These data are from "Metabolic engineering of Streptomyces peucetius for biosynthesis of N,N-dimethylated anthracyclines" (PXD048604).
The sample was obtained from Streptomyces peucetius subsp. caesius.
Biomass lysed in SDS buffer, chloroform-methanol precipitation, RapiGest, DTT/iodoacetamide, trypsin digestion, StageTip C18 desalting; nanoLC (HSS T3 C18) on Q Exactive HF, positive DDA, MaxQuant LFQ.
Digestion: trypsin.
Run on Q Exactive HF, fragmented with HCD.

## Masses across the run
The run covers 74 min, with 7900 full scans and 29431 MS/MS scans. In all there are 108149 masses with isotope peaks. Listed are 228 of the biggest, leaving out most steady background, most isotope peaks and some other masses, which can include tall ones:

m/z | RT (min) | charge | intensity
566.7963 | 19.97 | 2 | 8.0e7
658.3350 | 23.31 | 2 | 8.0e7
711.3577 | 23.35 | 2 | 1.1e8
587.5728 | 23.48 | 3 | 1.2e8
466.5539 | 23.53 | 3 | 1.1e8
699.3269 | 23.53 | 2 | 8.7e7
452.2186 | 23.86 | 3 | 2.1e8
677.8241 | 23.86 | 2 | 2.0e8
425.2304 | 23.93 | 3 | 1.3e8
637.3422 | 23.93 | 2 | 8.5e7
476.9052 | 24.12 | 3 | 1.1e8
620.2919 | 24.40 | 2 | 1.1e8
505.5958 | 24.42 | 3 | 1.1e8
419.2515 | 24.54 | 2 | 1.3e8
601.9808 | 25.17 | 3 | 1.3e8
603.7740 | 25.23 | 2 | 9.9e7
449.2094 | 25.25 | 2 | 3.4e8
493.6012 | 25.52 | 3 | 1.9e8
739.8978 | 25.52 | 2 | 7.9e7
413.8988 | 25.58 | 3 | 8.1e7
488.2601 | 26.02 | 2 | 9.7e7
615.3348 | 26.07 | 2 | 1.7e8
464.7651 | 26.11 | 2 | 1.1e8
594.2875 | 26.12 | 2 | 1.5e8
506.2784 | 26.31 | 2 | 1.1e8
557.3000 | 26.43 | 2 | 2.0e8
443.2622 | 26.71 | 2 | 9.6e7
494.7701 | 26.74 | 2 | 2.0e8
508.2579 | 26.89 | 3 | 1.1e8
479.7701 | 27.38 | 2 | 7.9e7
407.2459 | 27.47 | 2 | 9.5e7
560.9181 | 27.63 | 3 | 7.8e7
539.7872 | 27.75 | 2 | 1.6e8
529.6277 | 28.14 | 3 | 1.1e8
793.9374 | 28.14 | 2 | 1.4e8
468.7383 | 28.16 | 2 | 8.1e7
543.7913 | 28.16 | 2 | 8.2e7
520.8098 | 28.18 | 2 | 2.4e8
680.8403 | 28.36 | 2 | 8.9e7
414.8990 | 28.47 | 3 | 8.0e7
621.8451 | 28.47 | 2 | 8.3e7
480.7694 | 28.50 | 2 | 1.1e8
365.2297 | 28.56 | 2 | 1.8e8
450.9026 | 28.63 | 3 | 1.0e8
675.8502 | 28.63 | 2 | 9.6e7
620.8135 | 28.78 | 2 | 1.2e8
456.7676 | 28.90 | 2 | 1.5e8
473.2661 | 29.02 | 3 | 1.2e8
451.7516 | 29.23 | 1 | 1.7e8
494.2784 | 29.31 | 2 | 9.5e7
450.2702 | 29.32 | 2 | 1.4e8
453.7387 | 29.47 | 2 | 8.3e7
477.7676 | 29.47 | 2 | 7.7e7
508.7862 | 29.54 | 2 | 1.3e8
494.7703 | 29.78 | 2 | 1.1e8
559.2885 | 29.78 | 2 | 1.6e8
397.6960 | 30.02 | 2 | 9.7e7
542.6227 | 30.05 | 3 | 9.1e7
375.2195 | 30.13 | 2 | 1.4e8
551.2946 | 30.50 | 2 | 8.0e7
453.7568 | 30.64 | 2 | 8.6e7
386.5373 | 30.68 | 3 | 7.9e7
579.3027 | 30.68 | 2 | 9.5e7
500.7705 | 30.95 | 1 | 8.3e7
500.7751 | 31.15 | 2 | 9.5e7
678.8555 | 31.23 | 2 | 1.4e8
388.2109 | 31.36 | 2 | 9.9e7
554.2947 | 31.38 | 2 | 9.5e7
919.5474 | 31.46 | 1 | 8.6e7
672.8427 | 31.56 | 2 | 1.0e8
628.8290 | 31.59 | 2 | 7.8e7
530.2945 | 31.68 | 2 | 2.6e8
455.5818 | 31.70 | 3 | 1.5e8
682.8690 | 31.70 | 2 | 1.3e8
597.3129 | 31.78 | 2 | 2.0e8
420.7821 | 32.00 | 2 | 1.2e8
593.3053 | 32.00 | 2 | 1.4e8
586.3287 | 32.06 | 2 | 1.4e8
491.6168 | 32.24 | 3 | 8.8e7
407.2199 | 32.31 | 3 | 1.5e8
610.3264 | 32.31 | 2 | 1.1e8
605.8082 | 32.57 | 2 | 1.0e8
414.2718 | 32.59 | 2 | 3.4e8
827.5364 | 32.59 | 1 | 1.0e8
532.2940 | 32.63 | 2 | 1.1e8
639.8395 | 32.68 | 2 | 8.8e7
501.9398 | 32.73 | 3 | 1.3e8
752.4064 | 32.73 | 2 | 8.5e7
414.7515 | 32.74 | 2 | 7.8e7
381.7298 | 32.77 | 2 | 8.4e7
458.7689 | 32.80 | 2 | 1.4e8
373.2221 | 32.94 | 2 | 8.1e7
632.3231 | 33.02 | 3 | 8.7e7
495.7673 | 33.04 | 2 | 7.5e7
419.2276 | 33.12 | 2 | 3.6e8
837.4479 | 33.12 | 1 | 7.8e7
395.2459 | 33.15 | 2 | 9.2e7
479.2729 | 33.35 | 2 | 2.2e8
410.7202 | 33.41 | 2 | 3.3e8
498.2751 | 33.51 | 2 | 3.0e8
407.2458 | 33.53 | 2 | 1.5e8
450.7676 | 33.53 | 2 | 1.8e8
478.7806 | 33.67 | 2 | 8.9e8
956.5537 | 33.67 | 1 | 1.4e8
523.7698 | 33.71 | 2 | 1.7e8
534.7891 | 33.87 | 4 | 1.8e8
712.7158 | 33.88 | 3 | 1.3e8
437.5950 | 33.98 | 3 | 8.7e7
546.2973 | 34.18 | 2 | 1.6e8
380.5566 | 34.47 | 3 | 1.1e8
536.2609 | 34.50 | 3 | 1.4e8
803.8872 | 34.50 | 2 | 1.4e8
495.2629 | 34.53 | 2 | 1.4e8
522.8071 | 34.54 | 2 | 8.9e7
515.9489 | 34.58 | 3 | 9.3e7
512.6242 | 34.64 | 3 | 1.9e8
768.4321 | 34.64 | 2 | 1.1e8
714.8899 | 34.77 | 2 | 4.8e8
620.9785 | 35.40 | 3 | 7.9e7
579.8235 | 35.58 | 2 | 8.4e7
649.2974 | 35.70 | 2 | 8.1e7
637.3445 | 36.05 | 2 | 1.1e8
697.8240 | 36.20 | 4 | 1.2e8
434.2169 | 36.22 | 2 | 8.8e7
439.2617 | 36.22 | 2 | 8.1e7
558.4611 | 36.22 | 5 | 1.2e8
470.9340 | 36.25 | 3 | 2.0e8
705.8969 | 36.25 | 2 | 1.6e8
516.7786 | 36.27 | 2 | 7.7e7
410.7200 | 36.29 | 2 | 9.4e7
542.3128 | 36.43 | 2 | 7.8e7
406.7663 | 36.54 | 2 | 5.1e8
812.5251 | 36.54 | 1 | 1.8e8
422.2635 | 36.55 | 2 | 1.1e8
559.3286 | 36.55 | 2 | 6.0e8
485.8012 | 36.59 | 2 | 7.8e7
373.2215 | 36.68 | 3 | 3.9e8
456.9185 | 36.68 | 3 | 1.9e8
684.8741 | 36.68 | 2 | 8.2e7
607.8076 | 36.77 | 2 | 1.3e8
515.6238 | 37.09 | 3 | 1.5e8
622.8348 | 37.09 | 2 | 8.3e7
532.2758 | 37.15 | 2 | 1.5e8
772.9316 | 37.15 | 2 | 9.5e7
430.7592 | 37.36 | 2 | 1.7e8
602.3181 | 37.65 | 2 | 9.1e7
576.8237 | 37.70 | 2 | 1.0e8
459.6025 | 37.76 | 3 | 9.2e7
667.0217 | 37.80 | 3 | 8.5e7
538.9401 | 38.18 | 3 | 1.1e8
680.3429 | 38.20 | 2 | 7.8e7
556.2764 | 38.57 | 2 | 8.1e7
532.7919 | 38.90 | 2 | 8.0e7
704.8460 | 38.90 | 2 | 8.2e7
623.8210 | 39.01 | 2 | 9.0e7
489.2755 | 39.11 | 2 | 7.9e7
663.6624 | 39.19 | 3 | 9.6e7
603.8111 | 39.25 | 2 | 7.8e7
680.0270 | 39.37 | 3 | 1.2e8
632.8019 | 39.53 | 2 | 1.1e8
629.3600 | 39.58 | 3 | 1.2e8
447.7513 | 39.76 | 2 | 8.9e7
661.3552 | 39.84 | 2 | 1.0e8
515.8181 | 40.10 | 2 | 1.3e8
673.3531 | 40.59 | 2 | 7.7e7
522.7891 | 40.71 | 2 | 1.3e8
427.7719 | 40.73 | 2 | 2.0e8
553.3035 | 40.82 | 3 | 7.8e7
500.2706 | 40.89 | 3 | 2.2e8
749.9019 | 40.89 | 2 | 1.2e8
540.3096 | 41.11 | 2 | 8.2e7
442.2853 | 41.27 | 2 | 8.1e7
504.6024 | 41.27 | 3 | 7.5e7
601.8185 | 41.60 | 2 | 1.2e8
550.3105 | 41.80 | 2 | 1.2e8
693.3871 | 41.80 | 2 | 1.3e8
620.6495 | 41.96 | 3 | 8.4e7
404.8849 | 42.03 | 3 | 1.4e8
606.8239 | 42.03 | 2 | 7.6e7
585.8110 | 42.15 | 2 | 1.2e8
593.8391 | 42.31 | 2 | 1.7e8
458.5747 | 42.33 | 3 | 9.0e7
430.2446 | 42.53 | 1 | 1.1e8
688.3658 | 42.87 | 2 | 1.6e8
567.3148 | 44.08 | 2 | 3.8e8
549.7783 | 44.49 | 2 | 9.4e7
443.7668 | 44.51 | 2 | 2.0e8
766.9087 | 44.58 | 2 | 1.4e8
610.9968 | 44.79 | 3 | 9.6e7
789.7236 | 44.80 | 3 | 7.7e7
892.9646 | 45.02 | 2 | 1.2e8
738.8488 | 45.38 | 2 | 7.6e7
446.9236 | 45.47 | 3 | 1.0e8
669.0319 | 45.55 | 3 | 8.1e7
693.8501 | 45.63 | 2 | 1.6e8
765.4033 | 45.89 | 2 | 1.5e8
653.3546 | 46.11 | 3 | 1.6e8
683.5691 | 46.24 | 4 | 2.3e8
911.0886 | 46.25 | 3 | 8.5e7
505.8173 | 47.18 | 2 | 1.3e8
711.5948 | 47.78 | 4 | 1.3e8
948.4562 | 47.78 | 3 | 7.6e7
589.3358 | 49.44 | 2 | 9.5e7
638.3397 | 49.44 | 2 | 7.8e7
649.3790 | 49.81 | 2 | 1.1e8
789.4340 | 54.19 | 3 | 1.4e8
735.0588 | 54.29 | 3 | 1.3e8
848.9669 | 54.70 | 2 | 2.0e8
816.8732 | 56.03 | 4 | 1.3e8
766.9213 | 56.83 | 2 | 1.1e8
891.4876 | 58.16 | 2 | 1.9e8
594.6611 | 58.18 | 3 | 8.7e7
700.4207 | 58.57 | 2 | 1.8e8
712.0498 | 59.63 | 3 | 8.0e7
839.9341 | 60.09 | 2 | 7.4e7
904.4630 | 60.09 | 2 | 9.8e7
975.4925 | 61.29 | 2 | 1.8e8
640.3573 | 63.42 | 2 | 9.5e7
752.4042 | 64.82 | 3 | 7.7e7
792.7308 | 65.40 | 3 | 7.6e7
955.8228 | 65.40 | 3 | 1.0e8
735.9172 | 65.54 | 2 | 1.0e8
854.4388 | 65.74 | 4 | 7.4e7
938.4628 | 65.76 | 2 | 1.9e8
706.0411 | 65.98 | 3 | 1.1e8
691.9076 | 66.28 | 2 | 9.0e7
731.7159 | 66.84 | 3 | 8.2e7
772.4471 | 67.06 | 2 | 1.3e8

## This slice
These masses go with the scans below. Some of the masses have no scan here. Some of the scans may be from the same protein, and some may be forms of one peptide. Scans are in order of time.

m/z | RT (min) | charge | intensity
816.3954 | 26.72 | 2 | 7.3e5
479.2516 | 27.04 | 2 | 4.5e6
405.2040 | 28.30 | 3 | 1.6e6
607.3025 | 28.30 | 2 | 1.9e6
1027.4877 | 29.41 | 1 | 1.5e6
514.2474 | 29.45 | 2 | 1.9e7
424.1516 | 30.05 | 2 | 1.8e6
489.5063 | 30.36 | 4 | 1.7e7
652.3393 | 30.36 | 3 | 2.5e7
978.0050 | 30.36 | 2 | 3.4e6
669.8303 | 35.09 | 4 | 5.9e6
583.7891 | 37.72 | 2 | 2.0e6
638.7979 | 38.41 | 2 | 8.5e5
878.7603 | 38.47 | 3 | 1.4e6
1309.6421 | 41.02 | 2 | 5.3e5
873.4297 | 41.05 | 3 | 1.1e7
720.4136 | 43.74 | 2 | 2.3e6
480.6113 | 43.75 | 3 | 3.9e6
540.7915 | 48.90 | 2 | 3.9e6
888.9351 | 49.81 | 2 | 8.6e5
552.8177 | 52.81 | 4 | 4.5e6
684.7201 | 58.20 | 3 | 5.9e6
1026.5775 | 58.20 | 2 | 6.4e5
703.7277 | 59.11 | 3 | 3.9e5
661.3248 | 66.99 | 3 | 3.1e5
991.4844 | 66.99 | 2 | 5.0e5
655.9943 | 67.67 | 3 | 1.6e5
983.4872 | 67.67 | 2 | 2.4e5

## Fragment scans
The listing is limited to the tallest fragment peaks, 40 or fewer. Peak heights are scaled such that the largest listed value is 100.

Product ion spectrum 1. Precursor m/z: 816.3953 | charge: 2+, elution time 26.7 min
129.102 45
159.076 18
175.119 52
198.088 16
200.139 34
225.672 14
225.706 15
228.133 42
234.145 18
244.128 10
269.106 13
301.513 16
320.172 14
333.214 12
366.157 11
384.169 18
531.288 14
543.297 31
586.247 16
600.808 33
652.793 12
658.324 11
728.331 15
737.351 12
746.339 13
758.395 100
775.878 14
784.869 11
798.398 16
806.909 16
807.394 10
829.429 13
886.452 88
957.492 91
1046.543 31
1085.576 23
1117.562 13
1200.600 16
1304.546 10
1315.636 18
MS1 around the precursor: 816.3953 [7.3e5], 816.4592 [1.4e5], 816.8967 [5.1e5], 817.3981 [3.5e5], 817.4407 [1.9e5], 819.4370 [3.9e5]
Annotated peaks: y1 +R (175.119), y6 (758.395), y7 +A (829.429), y8 +G (886.452), y9 +A (957.492), y10 +K (1085.576), y10²⁺ (543.297), y11 +D (1200.600), y11²⁺ (600.808), y12 +N(+0.98) (1315.636), y12²⁺ (658.324), y14²⁺ +GT (737.351), b2 +AS (159.076), b8 (746.339), b3-H2O (198.088), precursor-H2O²⁺ (807.394), int KA (200.139), int NL (228.133), int DK (244.128)
Proposed peptide: ASGTN(+0.98)DKAGAPQNLMR, 99%
Source protein: L-glutamate gamma-semialdehyde dehydrogenase (pruA, A0ABY6IC57)

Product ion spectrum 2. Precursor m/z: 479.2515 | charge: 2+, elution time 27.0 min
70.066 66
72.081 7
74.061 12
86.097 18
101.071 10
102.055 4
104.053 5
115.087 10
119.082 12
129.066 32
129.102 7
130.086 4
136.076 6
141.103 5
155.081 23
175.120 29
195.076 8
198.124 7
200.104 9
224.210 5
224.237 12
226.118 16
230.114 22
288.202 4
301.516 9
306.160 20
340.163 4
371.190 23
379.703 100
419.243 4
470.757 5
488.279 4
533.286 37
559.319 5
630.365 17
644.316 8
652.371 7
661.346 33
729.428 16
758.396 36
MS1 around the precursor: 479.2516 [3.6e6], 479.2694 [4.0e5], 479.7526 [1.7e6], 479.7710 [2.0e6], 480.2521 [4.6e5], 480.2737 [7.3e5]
Annotated peaks: y1 +R (175.120), y2 +M (306.160), y3 +L (419.243), y4 +N (533.286), y5 +Q (661.346), y6 +P (758.396), y6²⁺ (379.703), b2 +AG (129.066), b3 +A (200.104), y5-NH3 (644.316), y6-NH3²⁺ (371.190), a2 (101.071), int PQ-CO (198.124), int PQ (226.118), int PQN (340.163), imm P (70.066), imm L/I (86.097), imm M (104.053)
Proposed peptide: AGAPQNLMR, 99%
Source protein: L-glutamate gamma-semialdehyde dehydrogenase (pruA, A0ABY6IC57)

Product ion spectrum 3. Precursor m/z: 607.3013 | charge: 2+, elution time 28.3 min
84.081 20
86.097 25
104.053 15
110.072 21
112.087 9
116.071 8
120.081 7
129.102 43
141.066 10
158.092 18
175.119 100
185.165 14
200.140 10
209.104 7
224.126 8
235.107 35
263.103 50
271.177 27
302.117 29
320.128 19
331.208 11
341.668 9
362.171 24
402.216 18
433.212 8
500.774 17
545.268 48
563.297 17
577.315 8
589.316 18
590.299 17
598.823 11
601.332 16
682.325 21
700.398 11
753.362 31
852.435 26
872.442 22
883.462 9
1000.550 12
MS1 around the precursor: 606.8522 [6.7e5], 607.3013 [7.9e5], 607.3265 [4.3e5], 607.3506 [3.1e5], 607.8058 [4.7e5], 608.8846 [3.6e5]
Annotated peaks: y1 +R (175.119), y5 (545.268), y6 +H (682.325), y6²⁺ (341.668), y7 +A (753.362), y8 +V (852.435), b2 +DF (263.103), b3 +V (362.171), y1-NH3 (158.092), a2 (235.107), int AH (209.104), imm H (110.072), imm R-NH3 (112.087), imm F (120.081)
Proposed peptide: DFVVAHPSADR, 99%
Source protein: L-glutamate gamma-semialdehyde dehydrogenase (pruA, A0ABY6IC57)

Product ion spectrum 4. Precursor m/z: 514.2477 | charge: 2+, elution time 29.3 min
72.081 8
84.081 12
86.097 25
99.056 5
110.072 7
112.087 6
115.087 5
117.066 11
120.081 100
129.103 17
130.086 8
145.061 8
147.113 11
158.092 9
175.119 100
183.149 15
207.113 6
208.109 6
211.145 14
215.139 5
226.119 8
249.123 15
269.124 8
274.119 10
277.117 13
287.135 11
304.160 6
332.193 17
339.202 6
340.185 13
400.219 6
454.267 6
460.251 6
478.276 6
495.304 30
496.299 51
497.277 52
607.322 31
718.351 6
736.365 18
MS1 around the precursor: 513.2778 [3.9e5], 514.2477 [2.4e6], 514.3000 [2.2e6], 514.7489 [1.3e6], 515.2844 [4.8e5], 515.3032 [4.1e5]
Annotated peaks: y1 +K (147.113), y3 +GQ (332.193), y4 +Q (460.251), y5 +F (607.322), y5²⁺ (304.160), y6 +E (736.365), b2 +GS (145.061), y1-H2O (129.103), y1-NH3 (130.086), y6-H2O (718.351), b3-H2O (274.119), a2 (117.066), imm K-NH3 (84.081), imm F (120.081)
Proposed peptide: GSFEFQGQK, 99%
Source protein: L-glutamate gamma-semialdehyde dehydrogenase (pruA, A0ABY6IC57)

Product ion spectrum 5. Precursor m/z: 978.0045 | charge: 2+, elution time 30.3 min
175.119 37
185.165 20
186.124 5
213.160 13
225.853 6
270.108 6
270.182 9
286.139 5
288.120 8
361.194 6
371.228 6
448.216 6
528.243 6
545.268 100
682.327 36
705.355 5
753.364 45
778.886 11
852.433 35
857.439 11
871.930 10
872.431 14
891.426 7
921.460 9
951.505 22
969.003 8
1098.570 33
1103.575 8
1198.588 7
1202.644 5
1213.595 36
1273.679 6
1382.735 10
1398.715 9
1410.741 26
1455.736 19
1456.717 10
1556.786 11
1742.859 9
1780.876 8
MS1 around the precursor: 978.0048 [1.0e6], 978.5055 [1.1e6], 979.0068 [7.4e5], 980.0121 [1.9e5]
Relative to scan 3, this peptide measures about 741.41 Da heavier. The peaks in common include scan 3's y1, y5, y6, y7 and y8. Shifted by that mass: that scan's b3 to 1103.575 (b11 here).
Annotated peaks: y1 +R (175.119), y4 +SAD (448.216), y5 +P (545.268), y6 +H (682.327), y7 +A (753.364), y8 +V (852.433), y9 +V (951.505), y10 +F (1098.570), y11 +D (1213.595), y13 +GK (1398.715), y14 +G (1455.736), y15 +T (1556.786), y17 +GE (1742.859), y17²⁺ (871.930), y18²⁺ +V (921.460), b2 +IV (213.160), b3 +G (270.182), b9 (857.439), b11 +FV (1103.575), b12 +V (1202.644), b13 +A (1273.679), b14 +H (1410.741), b18 (1780.876), y5-NH3 (528.243), a2 (185.165), a14 (1382.735), precursor-H2O²⁺ (969.003), int GK (186.124), int GET-H2O (270.108), int VGE (286.139), int GET (288.120), y17²⁺+i (872.431)
Proposed peptide: IVGETGGKDFVVAHPSADR, 99%
Source protein: L-glutamate gamma-semialdehyde dehydrogenase (pruA, A0ABY6IC57)

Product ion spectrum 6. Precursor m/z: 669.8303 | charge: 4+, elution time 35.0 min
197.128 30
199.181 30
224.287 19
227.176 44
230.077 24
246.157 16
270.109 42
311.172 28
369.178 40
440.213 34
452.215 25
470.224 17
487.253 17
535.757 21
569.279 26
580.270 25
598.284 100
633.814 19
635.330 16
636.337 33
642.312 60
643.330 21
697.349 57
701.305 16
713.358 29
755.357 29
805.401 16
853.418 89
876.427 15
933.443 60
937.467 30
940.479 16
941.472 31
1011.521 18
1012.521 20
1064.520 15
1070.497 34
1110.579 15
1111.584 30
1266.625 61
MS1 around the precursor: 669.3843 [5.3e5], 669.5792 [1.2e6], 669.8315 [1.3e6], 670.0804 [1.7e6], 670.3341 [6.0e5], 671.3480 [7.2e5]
Annotated peaks: y6 (642.312), y7 +A (713.358), y8 +Y (876.427), y9 +G (933.443), y10 +H (1070.497), y10²⁺ (535.757), y12 +PV (1266.625), y12²⁺ (633.814), y14²⁺ +NE (755.357), y16²⁺ +PV (853.418), y16³⁺ (569.279), y18²⁺ +PA (937.467), int PVN (311.172), int PVNE (440.213), int PVNEPV (636.337)
Proposed peptide: (+42.01)-M(+15.99)DAVTQVPAPVNEPVHGYAPGSPER, 90%
Source protein: L-glutamate gamma-semialdehyde dehydrogenase (pruA, A0ABY6IC57)

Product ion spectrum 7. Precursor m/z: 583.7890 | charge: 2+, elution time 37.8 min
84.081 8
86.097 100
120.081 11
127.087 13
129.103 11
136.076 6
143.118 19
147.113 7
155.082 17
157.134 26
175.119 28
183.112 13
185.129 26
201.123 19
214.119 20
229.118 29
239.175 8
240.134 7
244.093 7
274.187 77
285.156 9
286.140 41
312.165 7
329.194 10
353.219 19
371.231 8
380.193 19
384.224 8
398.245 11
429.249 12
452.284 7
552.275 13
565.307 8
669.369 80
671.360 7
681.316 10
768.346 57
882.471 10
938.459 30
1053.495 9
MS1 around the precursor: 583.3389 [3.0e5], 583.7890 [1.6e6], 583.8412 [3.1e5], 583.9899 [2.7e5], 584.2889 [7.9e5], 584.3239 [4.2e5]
Annotated peaks: y1 +R (175.119), y2 +V (274.187), y4 +YD (552.275), y5 +E (681.316), y6 +S (768.346), y8 +GL (938.459), y9 +D (1053.495), b2 +LD (229.118), b3 +G (286.140), a2 (201.123), imm L/I (86.097), imm Y (136.076)
Proposed peptide: LDGLSEYDVR, 99%

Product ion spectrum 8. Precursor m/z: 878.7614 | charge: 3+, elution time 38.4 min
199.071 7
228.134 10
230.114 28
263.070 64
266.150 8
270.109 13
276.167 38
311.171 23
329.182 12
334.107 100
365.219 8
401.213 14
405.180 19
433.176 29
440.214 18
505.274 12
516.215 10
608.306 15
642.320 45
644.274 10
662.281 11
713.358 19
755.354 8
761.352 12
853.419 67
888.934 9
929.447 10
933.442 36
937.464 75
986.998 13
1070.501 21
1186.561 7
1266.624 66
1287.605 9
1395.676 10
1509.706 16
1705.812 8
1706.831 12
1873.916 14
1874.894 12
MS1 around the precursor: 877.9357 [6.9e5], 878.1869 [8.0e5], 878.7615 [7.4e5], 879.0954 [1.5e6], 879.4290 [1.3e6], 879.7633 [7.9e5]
Compared with scan 6, this peptide measures about 42.03 Da lighter. Recurring here: that scan's y6, y7, y9, y10, y12, y14²⁺, y16²⁺ and y18²⁺.
Annotated peaks: y3 +PER (401.213), y6 +PGS (642.320), y7 +A (713.358), y9 +GY (933.442), y10 +H (1070.501), y12 +PV (1266.624), y13 +E (1395.676), y14 +N (1509.706), y14²⁺ (755.354), y16²⁺ +PV (853.419), y17²⁺ +A (888.934), y18 +P (1873.916), y18²⁺ (937.464), y19²⁺ +V (986.998), b2 +M(+15.99)D (263.070), b3 +A (334.107), b4 +V (433.176), b6 +TQ (662.281), b7 +V (761.352), b9 +PA (929.447), b2-CH4SO (199.071), b3-CH4SO (270.109), b5-H2O (516.215), b6-H2O (644.274), a4 (405.180), int QV (228.134), int TQ (230.114), int PAP (266.150), int PVN (311.171), int VTQ (329.182), int VPAP (365.219), int PVNE (440.214), int PAPVNE (608.306)
Proposed peptide: M(+15.99)DAVTQVPAPVNEPVHGYAPGSPER, 99%
Source protein: L-glutamate gamma-semialdehyde dehydrogenase (pruA, A0ABY6IC57)

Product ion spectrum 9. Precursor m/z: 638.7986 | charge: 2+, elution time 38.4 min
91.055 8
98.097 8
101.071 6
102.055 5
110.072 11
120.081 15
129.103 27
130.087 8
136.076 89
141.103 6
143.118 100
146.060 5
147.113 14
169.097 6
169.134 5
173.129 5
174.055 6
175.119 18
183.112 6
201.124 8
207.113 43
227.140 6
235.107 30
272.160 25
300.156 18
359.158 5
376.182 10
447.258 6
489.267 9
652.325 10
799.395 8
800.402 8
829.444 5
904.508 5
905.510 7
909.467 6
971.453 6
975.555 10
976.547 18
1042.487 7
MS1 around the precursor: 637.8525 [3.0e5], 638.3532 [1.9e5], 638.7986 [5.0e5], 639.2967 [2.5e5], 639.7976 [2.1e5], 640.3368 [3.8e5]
Annotated peaks: y1 +K (147.113), y3 +ND (376.182), y4 +I (489.267), y5 +Y (652.325), y6 +F (799.395), y8 +GN(+0.98) (971.453), y9 +A (1042.487), b2 +YA (235.107), y1-H2O (129.103), y1-NH3 (130.087), y3-NH3 (359.158), a2 (207.113), imm F (120.081), imm Y (136.076)
Proposed peptide: YAAGN(+0.98)FYINDK, 95%
Source protein: L-glutamate gamma-semialdehyde dehydrogenase (pruA, A0ABY6IC57)

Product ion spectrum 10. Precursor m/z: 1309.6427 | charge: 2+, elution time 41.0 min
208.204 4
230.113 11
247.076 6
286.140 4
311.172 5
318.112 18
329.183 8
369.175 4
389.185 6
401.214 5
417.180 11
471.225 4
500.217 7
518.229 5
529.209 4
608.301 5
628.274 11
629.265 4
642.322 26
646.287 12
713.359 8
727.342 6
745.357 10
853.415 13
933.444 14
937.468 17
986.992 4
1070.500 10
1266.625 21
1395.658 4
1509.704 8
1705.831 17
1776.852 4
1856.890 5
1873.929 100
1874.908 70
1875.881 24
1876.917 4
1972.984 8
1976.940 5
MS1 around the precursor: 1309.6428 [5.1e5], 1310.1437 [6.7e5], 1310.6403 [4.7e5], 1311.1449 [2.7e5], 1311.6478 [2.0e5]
Compared with scan 8, this peptide measures about 15.99 Da lighter. The peaks in common include that scan's y10, y12, y13, y14, y16²⁺, y18, y18²⁺ and y19²⁺. Moved by the same mass: that scan's b2 to 247.076, b3 to 318.112, b4 to 417.180, b6 to 646.287, b7 to 745.357.
Annotated peaks: y3 +PER (401.214), y6 +PGS (642.322), y7 +A (713.359), y9 +GY (933.444), y10 +H (1070.500), y12 +PV (1266.625), y13 +E (1395.658), y14 +N (1509.704), y16 +PV (1705.831), y16²⁺ (853.415), y17 +A (1776.852), y18 +P (1873.929), y18²⁺ (937.468), y19 +V (1972.984), y19²⁺ (986.992), b2 +MD (247.076), b3 +A (318.112), b4 +V (417.180), b5 +T (518.229), b6 +Q (646.287), b7 +V (745.357), b19 (1976.940), y4-NH3 (471.225), y18-NH3 (1856.890), b5-H2O (500.217), b6-H2O (628.274), b6-NH3 (629.265), b7-H2O (727.342), a4 (389.185), int TQ (230.113), int DAV (286.140), int PVN (311.172), int VTQ (329.183), int PAPVNE (608.301)
Proposed peptide: MDAVTQVPAPVNEPVHGYAPGSPER, 99%
Source protein: L-glutamate gamma-semialdehyde dehydrogenase (pruA, A0ABY6IC57)

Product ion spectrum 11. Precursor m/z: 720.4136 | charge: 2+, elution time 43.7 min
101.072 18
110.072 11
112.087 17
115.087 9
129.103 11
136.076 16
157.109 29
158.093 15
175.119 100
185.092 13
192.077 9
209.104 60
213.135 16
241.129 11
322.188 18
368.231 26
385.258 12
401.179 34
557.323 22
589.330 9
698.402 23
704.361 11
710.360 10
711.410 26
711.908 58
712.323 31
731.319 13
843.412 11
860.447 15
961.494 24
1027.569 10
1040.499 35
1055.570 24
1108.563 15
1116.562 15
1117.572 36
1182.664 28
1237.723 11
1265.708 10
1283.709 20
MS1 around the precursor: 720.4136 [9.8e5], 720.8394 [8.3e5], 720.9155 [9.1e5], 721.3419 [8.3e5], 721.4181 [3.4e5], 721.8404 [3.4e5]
Annotated peaks: y1 +R (175.119), y3 +PL (385.258), y11 (1182.664), y12 +T (1283.709), b8 (843.412), b10 +VL (1055.570), b12 +PL (1265.708), y1-H2O (157.109), y1-NH3 (158.093), y3-NH3 (368.231), b2-NH3 (241.129), a10 (1027.569), precursor-H2O²⁺ (711.410), precursor-NH3²⁺ (711.908), imm R-NH3 (112.087)
Proposed peptide: RTPGMVSNVLPLR, 90%

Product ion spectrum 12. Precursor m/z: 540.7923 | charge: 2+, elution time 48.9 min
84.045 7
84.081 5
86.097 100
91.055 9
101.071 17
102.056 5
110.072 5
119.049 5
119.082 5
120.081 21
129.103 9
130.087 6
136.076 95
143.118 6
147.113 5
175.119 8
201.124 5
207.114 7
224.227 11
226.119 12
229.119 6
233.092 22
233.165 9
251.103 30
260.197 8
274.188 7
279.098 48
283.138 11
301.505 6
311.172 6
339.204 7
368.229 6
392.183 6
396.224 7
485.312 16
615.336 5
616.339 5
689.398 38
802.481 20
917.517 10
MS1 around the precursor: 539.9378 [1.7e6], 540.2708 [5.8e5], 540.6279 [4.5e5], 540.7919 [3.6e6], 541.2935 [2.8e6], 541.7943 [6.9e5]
Annotated peaks: y1 +K (147.113), y2 +L (260.197), y4 +PQ (485.312), y6 +FG (689.398), y7 +L (802.481), y8 +D (917.517), b2 +YD (279.098), b3 +L (392.183), y1-H2O (129.103), y1-NH3 (130.087), a2 (251.103), int DL-CO (201.124), int PQ (226.119), int DL (229.119), int GPQ (283.138), int PQL (339.204), int GPQL (396.224), imm Q-NH3 (84.045), imm K-NH3 (84.081), imm L/I (86.097), imm Q (101.071), imm F (120.081), imm Y (136.076)
Proposed peptide: YDLFGPQLK, 99%

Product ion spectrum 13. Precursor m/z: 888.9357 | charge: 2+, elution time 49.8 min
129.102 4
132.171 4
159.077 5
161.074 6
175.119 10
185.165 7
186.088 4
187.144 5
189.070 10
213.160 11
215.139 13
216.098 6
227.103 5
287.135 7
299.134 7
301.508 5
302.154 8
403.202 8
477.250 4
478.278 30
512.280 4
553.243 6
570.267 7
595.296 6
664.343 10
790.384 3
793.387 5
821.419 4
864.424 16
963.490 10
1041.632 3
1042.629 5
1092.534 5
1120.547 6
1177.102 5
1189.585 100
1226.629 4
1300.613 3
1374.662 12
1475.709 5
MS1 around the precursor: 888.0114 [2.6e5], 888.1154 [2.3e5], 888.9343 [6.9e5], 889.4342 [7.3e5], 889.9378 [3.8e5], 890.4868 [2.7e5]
Annotated peaks: y1 +R (175.119), y4 +GVF (478.278), y6 +AD (664.343), y7 +E (793.387), y8 +A (864.424), y9 +V (963.490), y10 +E (1092.534), y11 +P (1189.585), y11²⁺ (595.296), y13 +GQ (1374.662), y14 +T (1475.709), b2 +GM (189.070), b3 +L (302.154), b4 +T (403.202), y12-NH3 (1300.613), b6-H2O (570.267), a2 (161.074), int TG (159.077), int GQ (186.088), int LT-CO (187.144), int LT (215.139), int PE (227.103), int TGQ (287.135)
Proposed peptide: GMLTGQPEVAEADGVFR, 99%

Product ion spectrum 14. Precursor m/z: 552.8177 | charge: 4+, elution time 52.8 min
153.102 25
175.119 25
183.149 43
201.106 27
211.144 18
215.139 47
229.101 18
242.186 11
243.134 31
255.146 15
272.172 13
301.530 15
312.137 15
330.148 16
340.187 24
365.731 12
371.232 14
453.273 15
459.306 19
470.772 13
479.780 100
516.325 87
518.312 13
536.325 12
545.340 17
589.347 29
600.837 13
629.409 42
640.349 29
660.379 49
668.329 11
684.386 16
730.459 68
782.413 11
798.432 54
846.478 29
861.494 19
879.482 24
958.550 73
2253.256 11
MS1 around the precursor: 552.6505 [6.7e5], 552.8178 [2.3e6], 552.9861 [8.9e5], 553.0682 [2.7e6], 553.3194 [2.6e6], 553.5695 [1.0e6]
Annotated peaks: y1 +R (175.119), y4 +GVK (459.306), y5 +G (516.325), y6 +I (629.409), y7 +T (730.459), y7²⁺ (365.731), y8 +M (861.494), y9 +P (958.550), y9²⁺ (479.780), y10²⁺ +L (536.325), y11²⁺ +E (600.837), b2 +LK (242.186), b3 +E (371.232), b6 +LAE (684.386), b7 +N (798.432), y9-H2O²⁺ (470.772), int PI-CO (183.149), int PM-CO (201.106), int PI (211.144), int TI (215.139), int PM (229.101), int EL (243.134), int PMT-H2O (312.137), int PMT (330.148), int PIE (340.187), int PIEL (453.273)
Proposed peptide: LKELAENPIELPMTIGGVKR, 99%
Source protein: L-glutamate gamma-semialdehyde dehydrogenase (pruA, A0ABY6IC57)
Probably mixed in: GRGGVVNVASVAAFVPR (3+), giving y2 (272.172), y4 (518.312), y5 (589.347), b7 (640.349), y6 (660.379), y8 (846.478)

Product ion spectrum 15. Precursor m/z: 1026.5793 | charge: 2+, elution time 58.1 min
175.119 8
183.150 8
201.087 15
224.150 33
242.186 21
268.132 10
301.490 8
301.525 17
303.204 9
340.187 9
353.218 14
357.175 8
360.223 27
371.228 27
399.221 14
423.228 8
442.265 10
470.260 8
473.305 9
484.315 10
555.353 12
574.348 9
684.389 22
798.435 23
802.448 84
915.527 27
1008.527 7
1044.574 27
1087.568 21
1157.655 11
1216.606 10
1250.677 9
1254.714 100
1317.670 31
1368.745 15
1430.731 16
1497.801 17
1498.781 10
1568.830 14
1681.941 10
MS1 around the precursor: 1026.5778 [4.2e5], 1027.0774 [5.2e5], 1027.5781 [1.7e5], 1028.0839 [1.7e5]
Compared with scan 14, the neutral mass is about 156.10 Da lighter. Recurring here: that scan's b2, b3, b6 and b7. Shifted by that mass: scan 14's y4 to 303.204 (y3 here), y5 to 360.223 (y4 here), y6 to 473.305 (y5 here), y7 to 574.348 (y6 here), y9 to 802.448 (y8 here).
Annotated peaks: y3 +GVK (303.204), y4 +G (360.223), y5 +I (473.305), y6 +T (574.348), y8 +PM (802.448), y9 +L (915.527), y10 +E (1044.574), y11 +I (1157.655), y12 +P (1254.714), y13 +N (1368.745), y14 +E (1497.801), y15 +A (1568.830), y16 +L (1681.941), b2 +LK (242.186), b3 +E (371.228), b4 +L (484.315), b5 +A (555.353), b6 +E (684.389), b7 +N (798.435), b11 (1250.677), b3-H2O (353.218), int AE (201.087), int PIE (340.187), int KELA (442.265)
Proposed peptide: LKELAENPIELPMTIGGVK, 99%
Source protein: L-glutamate gamma-semialdehyde dehydrogenase (pruA, A0ABY6IC57)

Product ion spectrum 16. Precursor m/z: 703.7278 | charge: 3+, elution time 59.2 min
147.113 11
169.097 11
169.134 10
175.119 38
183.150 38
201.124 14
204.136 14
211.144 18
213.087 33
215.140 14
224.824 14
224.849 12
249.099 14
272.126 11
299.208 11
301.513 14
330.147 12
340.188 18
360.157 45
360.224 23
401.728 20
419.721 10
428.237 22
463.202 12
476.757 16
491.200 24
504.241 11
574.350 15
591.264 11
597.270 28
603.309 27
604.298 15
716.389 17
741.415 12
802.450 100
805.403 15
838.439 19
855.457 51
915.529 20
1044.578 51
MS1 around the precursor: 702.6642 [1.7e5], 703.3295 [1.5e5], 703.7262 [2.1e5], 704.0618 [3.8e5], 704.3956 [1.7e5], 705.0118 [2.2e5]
Annotated peaks: y1 +K (147.113), y4 +GGV (360.224), y6 +TI (574.350), y8 +PM (802.450), y8²⁺ (401.728), y9 +L (915.529), y10 +E (1044.578), b2 +LK(+57.02) (299.208), b6 (741.415), b7 +N (855.457), b7²⁺ (428.237), b8²⁺ +P (476.757), b7-NH3 (838.439), b7-NH3²⁺ (419.721), int PI-CO (183.150), int PI (211.144), int TI (215.140), int PMT (330.147), int PIE (340.188)
Proposed peptide: LK(+57.02)ELAENPIELPMTIGGVK, 45%; alternatively (+57.02)-LKELAENPIELPMTIGGVK, 25%
Source protein: L-glutamate gamma-semialdehyde dehydrogenase (pruA, A0ABY6IC57), if the peptide is right

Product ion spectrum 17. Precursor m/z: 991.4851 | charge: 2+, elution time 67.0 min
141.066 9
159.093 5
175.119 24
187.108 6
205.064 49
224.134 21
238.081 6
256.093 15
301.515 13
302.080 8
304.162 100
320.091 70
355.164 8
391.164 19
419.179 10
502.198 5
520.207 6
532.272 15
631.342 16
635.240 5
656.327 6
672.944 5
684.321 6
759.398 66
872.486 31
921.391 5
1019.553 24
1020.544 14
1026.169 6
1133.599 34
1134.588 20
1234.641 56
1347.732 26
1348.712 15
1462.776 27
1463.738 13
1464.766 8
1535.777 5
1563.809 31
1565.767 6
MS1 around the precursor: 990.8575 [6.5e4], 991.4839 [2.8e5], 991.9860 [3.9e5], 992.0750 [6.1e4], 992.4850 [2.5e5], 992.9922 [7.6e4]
Annotated peaks: y1 +R (175.119), y2 +E (304.162), y4 +ID (532.272), y5 +V (631.342), y7 +GA (759.398), y8 +I (872.486), y9 +F (1019.553), y10 +N (1133.599), y11 +T (1234.641), y12 +L (1347.732), y14 +TD (1563.809), b2 +M(+15.99)G (205.064), b3 +D (320.091), b5 +VT (520.207), b6 +D (635.240), b2-CH4SO (141.066), b3-CH4SO (256.093), b3-H2O (302.080), b4-CH4SO (355.164), b5-H2O (502.198), b7-CH4SO (684.321)
Proposed peptide: M(+15.99)GDVTDLTNFIGAVIDER, 99%
Source protein: L-glutamate gamma-semialdehyde dehydrogenase (pruA, A0ABY6IC57)

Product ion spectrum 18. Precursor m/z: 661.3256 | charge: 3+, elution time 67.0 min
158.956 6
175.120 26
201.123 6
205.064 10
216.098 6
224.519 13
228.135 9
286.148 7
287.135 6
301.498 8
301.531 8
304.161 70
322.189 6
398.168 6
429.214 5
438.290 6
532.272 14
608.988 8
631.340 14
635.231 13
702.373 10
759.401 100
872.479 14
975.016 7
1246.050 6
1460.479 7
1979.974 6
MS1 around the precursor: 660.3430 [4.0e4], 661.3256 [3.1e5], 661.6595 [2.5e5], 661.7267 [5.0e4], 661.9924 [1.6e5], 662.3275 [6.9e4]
Same neutral mass as scan 17, in a different charge state and at about the same time. Recurring here: scan 17's b2, b6, y1, y2, y4, y5, y7 and y8.
Annotated peaks: y1 +R (175.120), y2 +E (304.161), y4 +ID (532.272), y5 +V (631.340), y6 +A (702.373), y7 +G (759.401), y8 +I (872.479), b2 +M(+15.99)G (205.064), b6 (635.231), y2-H2O (286.148), y2-NH3 (287.135), int VT (201.123), int TN (216.098), int GAV (228.135)
Proposed peptide: M(+15.99)GDVTDLTNFIGAVIDER, 99%
Source protein: L-glutamate gamma-semialdehyde dehydrogenase (pruA, A0ABY6IC57)

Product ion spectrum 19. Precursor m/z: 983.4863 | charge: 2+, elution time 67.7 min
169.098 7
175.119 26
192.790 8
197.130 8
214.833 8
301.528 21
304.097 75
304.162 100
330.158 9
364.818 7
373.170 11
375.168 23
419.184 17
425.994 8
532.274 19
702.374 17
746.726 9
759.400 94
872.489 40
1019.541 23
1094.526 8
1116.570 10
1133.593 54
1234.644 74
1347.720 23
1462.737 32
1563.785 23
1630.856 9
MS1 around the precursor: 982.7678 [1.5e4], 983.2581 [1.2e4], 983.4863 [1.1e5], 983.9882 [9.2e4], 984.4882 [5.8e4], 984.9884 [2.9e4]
Compared with scan 18, the neutral mass is about 16.00 Da lighter. Recurring here: scan 18's y1, y2, y4, y6, y7 and y8.
Annotated peaks: y1 +R (175.119), y2 +E (304.162), y3 +D (419.184), y4 +I (532.274), y6 +AV (702.374), y7 +G (759.400), y8 +I (872.489), y9 +F (1019.541), y10 +N (1133.593), y11 +T (1234.644), y12 +L (1347.720), y13 +D (1462.737), y14 +T (1563.785), b3 +MGD (304.097), y10-NH3 (1116.570), int GDVT (373.170)
Proposed peptide: MGDVTDLTNFIGAVIDER, 99%
Source protein: L-glutamate gamma-semialdehyde dehydrogenase (pruA, A0ABY6IC57)

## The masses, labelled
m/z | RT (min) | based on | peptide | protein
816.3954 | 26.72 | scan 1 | ASGTN(+0.98)DKAGAPQNLMR | pruA
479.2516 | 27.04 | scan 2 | AGAPQNLMR | pruA
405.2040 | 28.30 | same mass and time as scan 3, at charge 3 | DFVVAHPSADR | pruA
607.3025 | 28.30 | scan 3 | DFVVAHPSADR | pruA
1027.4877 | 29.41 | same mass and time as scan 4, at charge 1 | GSFEFQGQK | pruA
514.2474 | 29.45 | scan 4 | GSFEFQGQK | pruA
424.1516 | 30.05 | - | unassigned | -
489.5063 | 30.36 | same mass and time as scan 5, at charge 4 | IVGETGGKDFVVAHPSADR | pruA
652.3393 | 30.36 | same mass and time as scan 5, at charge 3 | IVGETGGKDFVVAHPSADR | pruA
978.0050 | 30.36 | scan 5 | IVGETGGKDFVVAHPSADR | pruA
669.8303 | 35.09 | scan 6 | (+42.01)-M(+15.99)DAVTQVPAPVNEPVHGYAPGSPER | pruA
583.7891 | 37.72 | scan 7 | LDGLSEYDVR | -
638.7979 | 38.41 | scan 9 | YAAGN(+0.98)FYINDK | pruA
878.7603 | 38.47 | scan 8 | M(+15.99)DAVTQVPAPVNEPVHGYAPGSPER | pruA
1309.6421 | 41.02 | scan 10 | MDAVTQVPAPVNEPVHGYAPGSPER | pruA
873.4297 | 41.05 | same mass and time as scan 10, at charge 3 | MDAVTQVPAPVNEPVHGYAPGSPER | pruA
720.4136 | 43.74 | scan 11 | RTPGMVSNVLPLR | -
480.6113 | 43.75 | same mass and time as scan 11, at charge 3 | RTPGMVSNVLPLR | -
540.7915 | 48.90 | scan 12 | YDLFGPQLK | -
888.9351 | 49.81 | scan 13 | GMLTGQPEVAEADGVFR | -
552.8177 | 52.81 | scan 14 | LKELAENPIELPMTIGGVKR | pruA
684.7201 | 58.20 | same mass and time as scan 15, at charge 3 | LKELAENPIELPMTIGGVK | pruA
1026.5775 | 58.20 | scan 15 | LKELAENPIELPMTIGGVK | pruA
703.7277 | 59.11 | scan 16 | LK(+57.02)ELAENPIELPMTIGGVK (only a guess) | pruA, if the peptide is right
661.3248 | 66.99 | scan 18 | M(+15.99)GDVTDLTNFIGAVIDER | pruA
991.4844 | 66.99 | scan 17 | M(+15.99)GDVTDLTNFIGAVIDER | pruA
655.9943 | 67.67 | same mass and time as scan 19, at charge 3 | MGDVTDLTNFIGAVIDER | pruA
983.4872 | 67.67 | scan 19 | MGDVTDLTNFIGAVIDER | pruA

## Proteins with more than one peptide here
- Scans 1, 2, 3, 4, 5, 6, 8, 9, 10, 14, 15, 17, 18 and 19: 10 peptides of L-glutamate gamma-semialdehyde dehydrogenase (pruA, A0ABY6IC57). These scans cover residues 1-25, 32-51, 291-309, 319-327, 358-375, 479-489 and 505-520 of its 543 residues. Scan 16 may belong here too.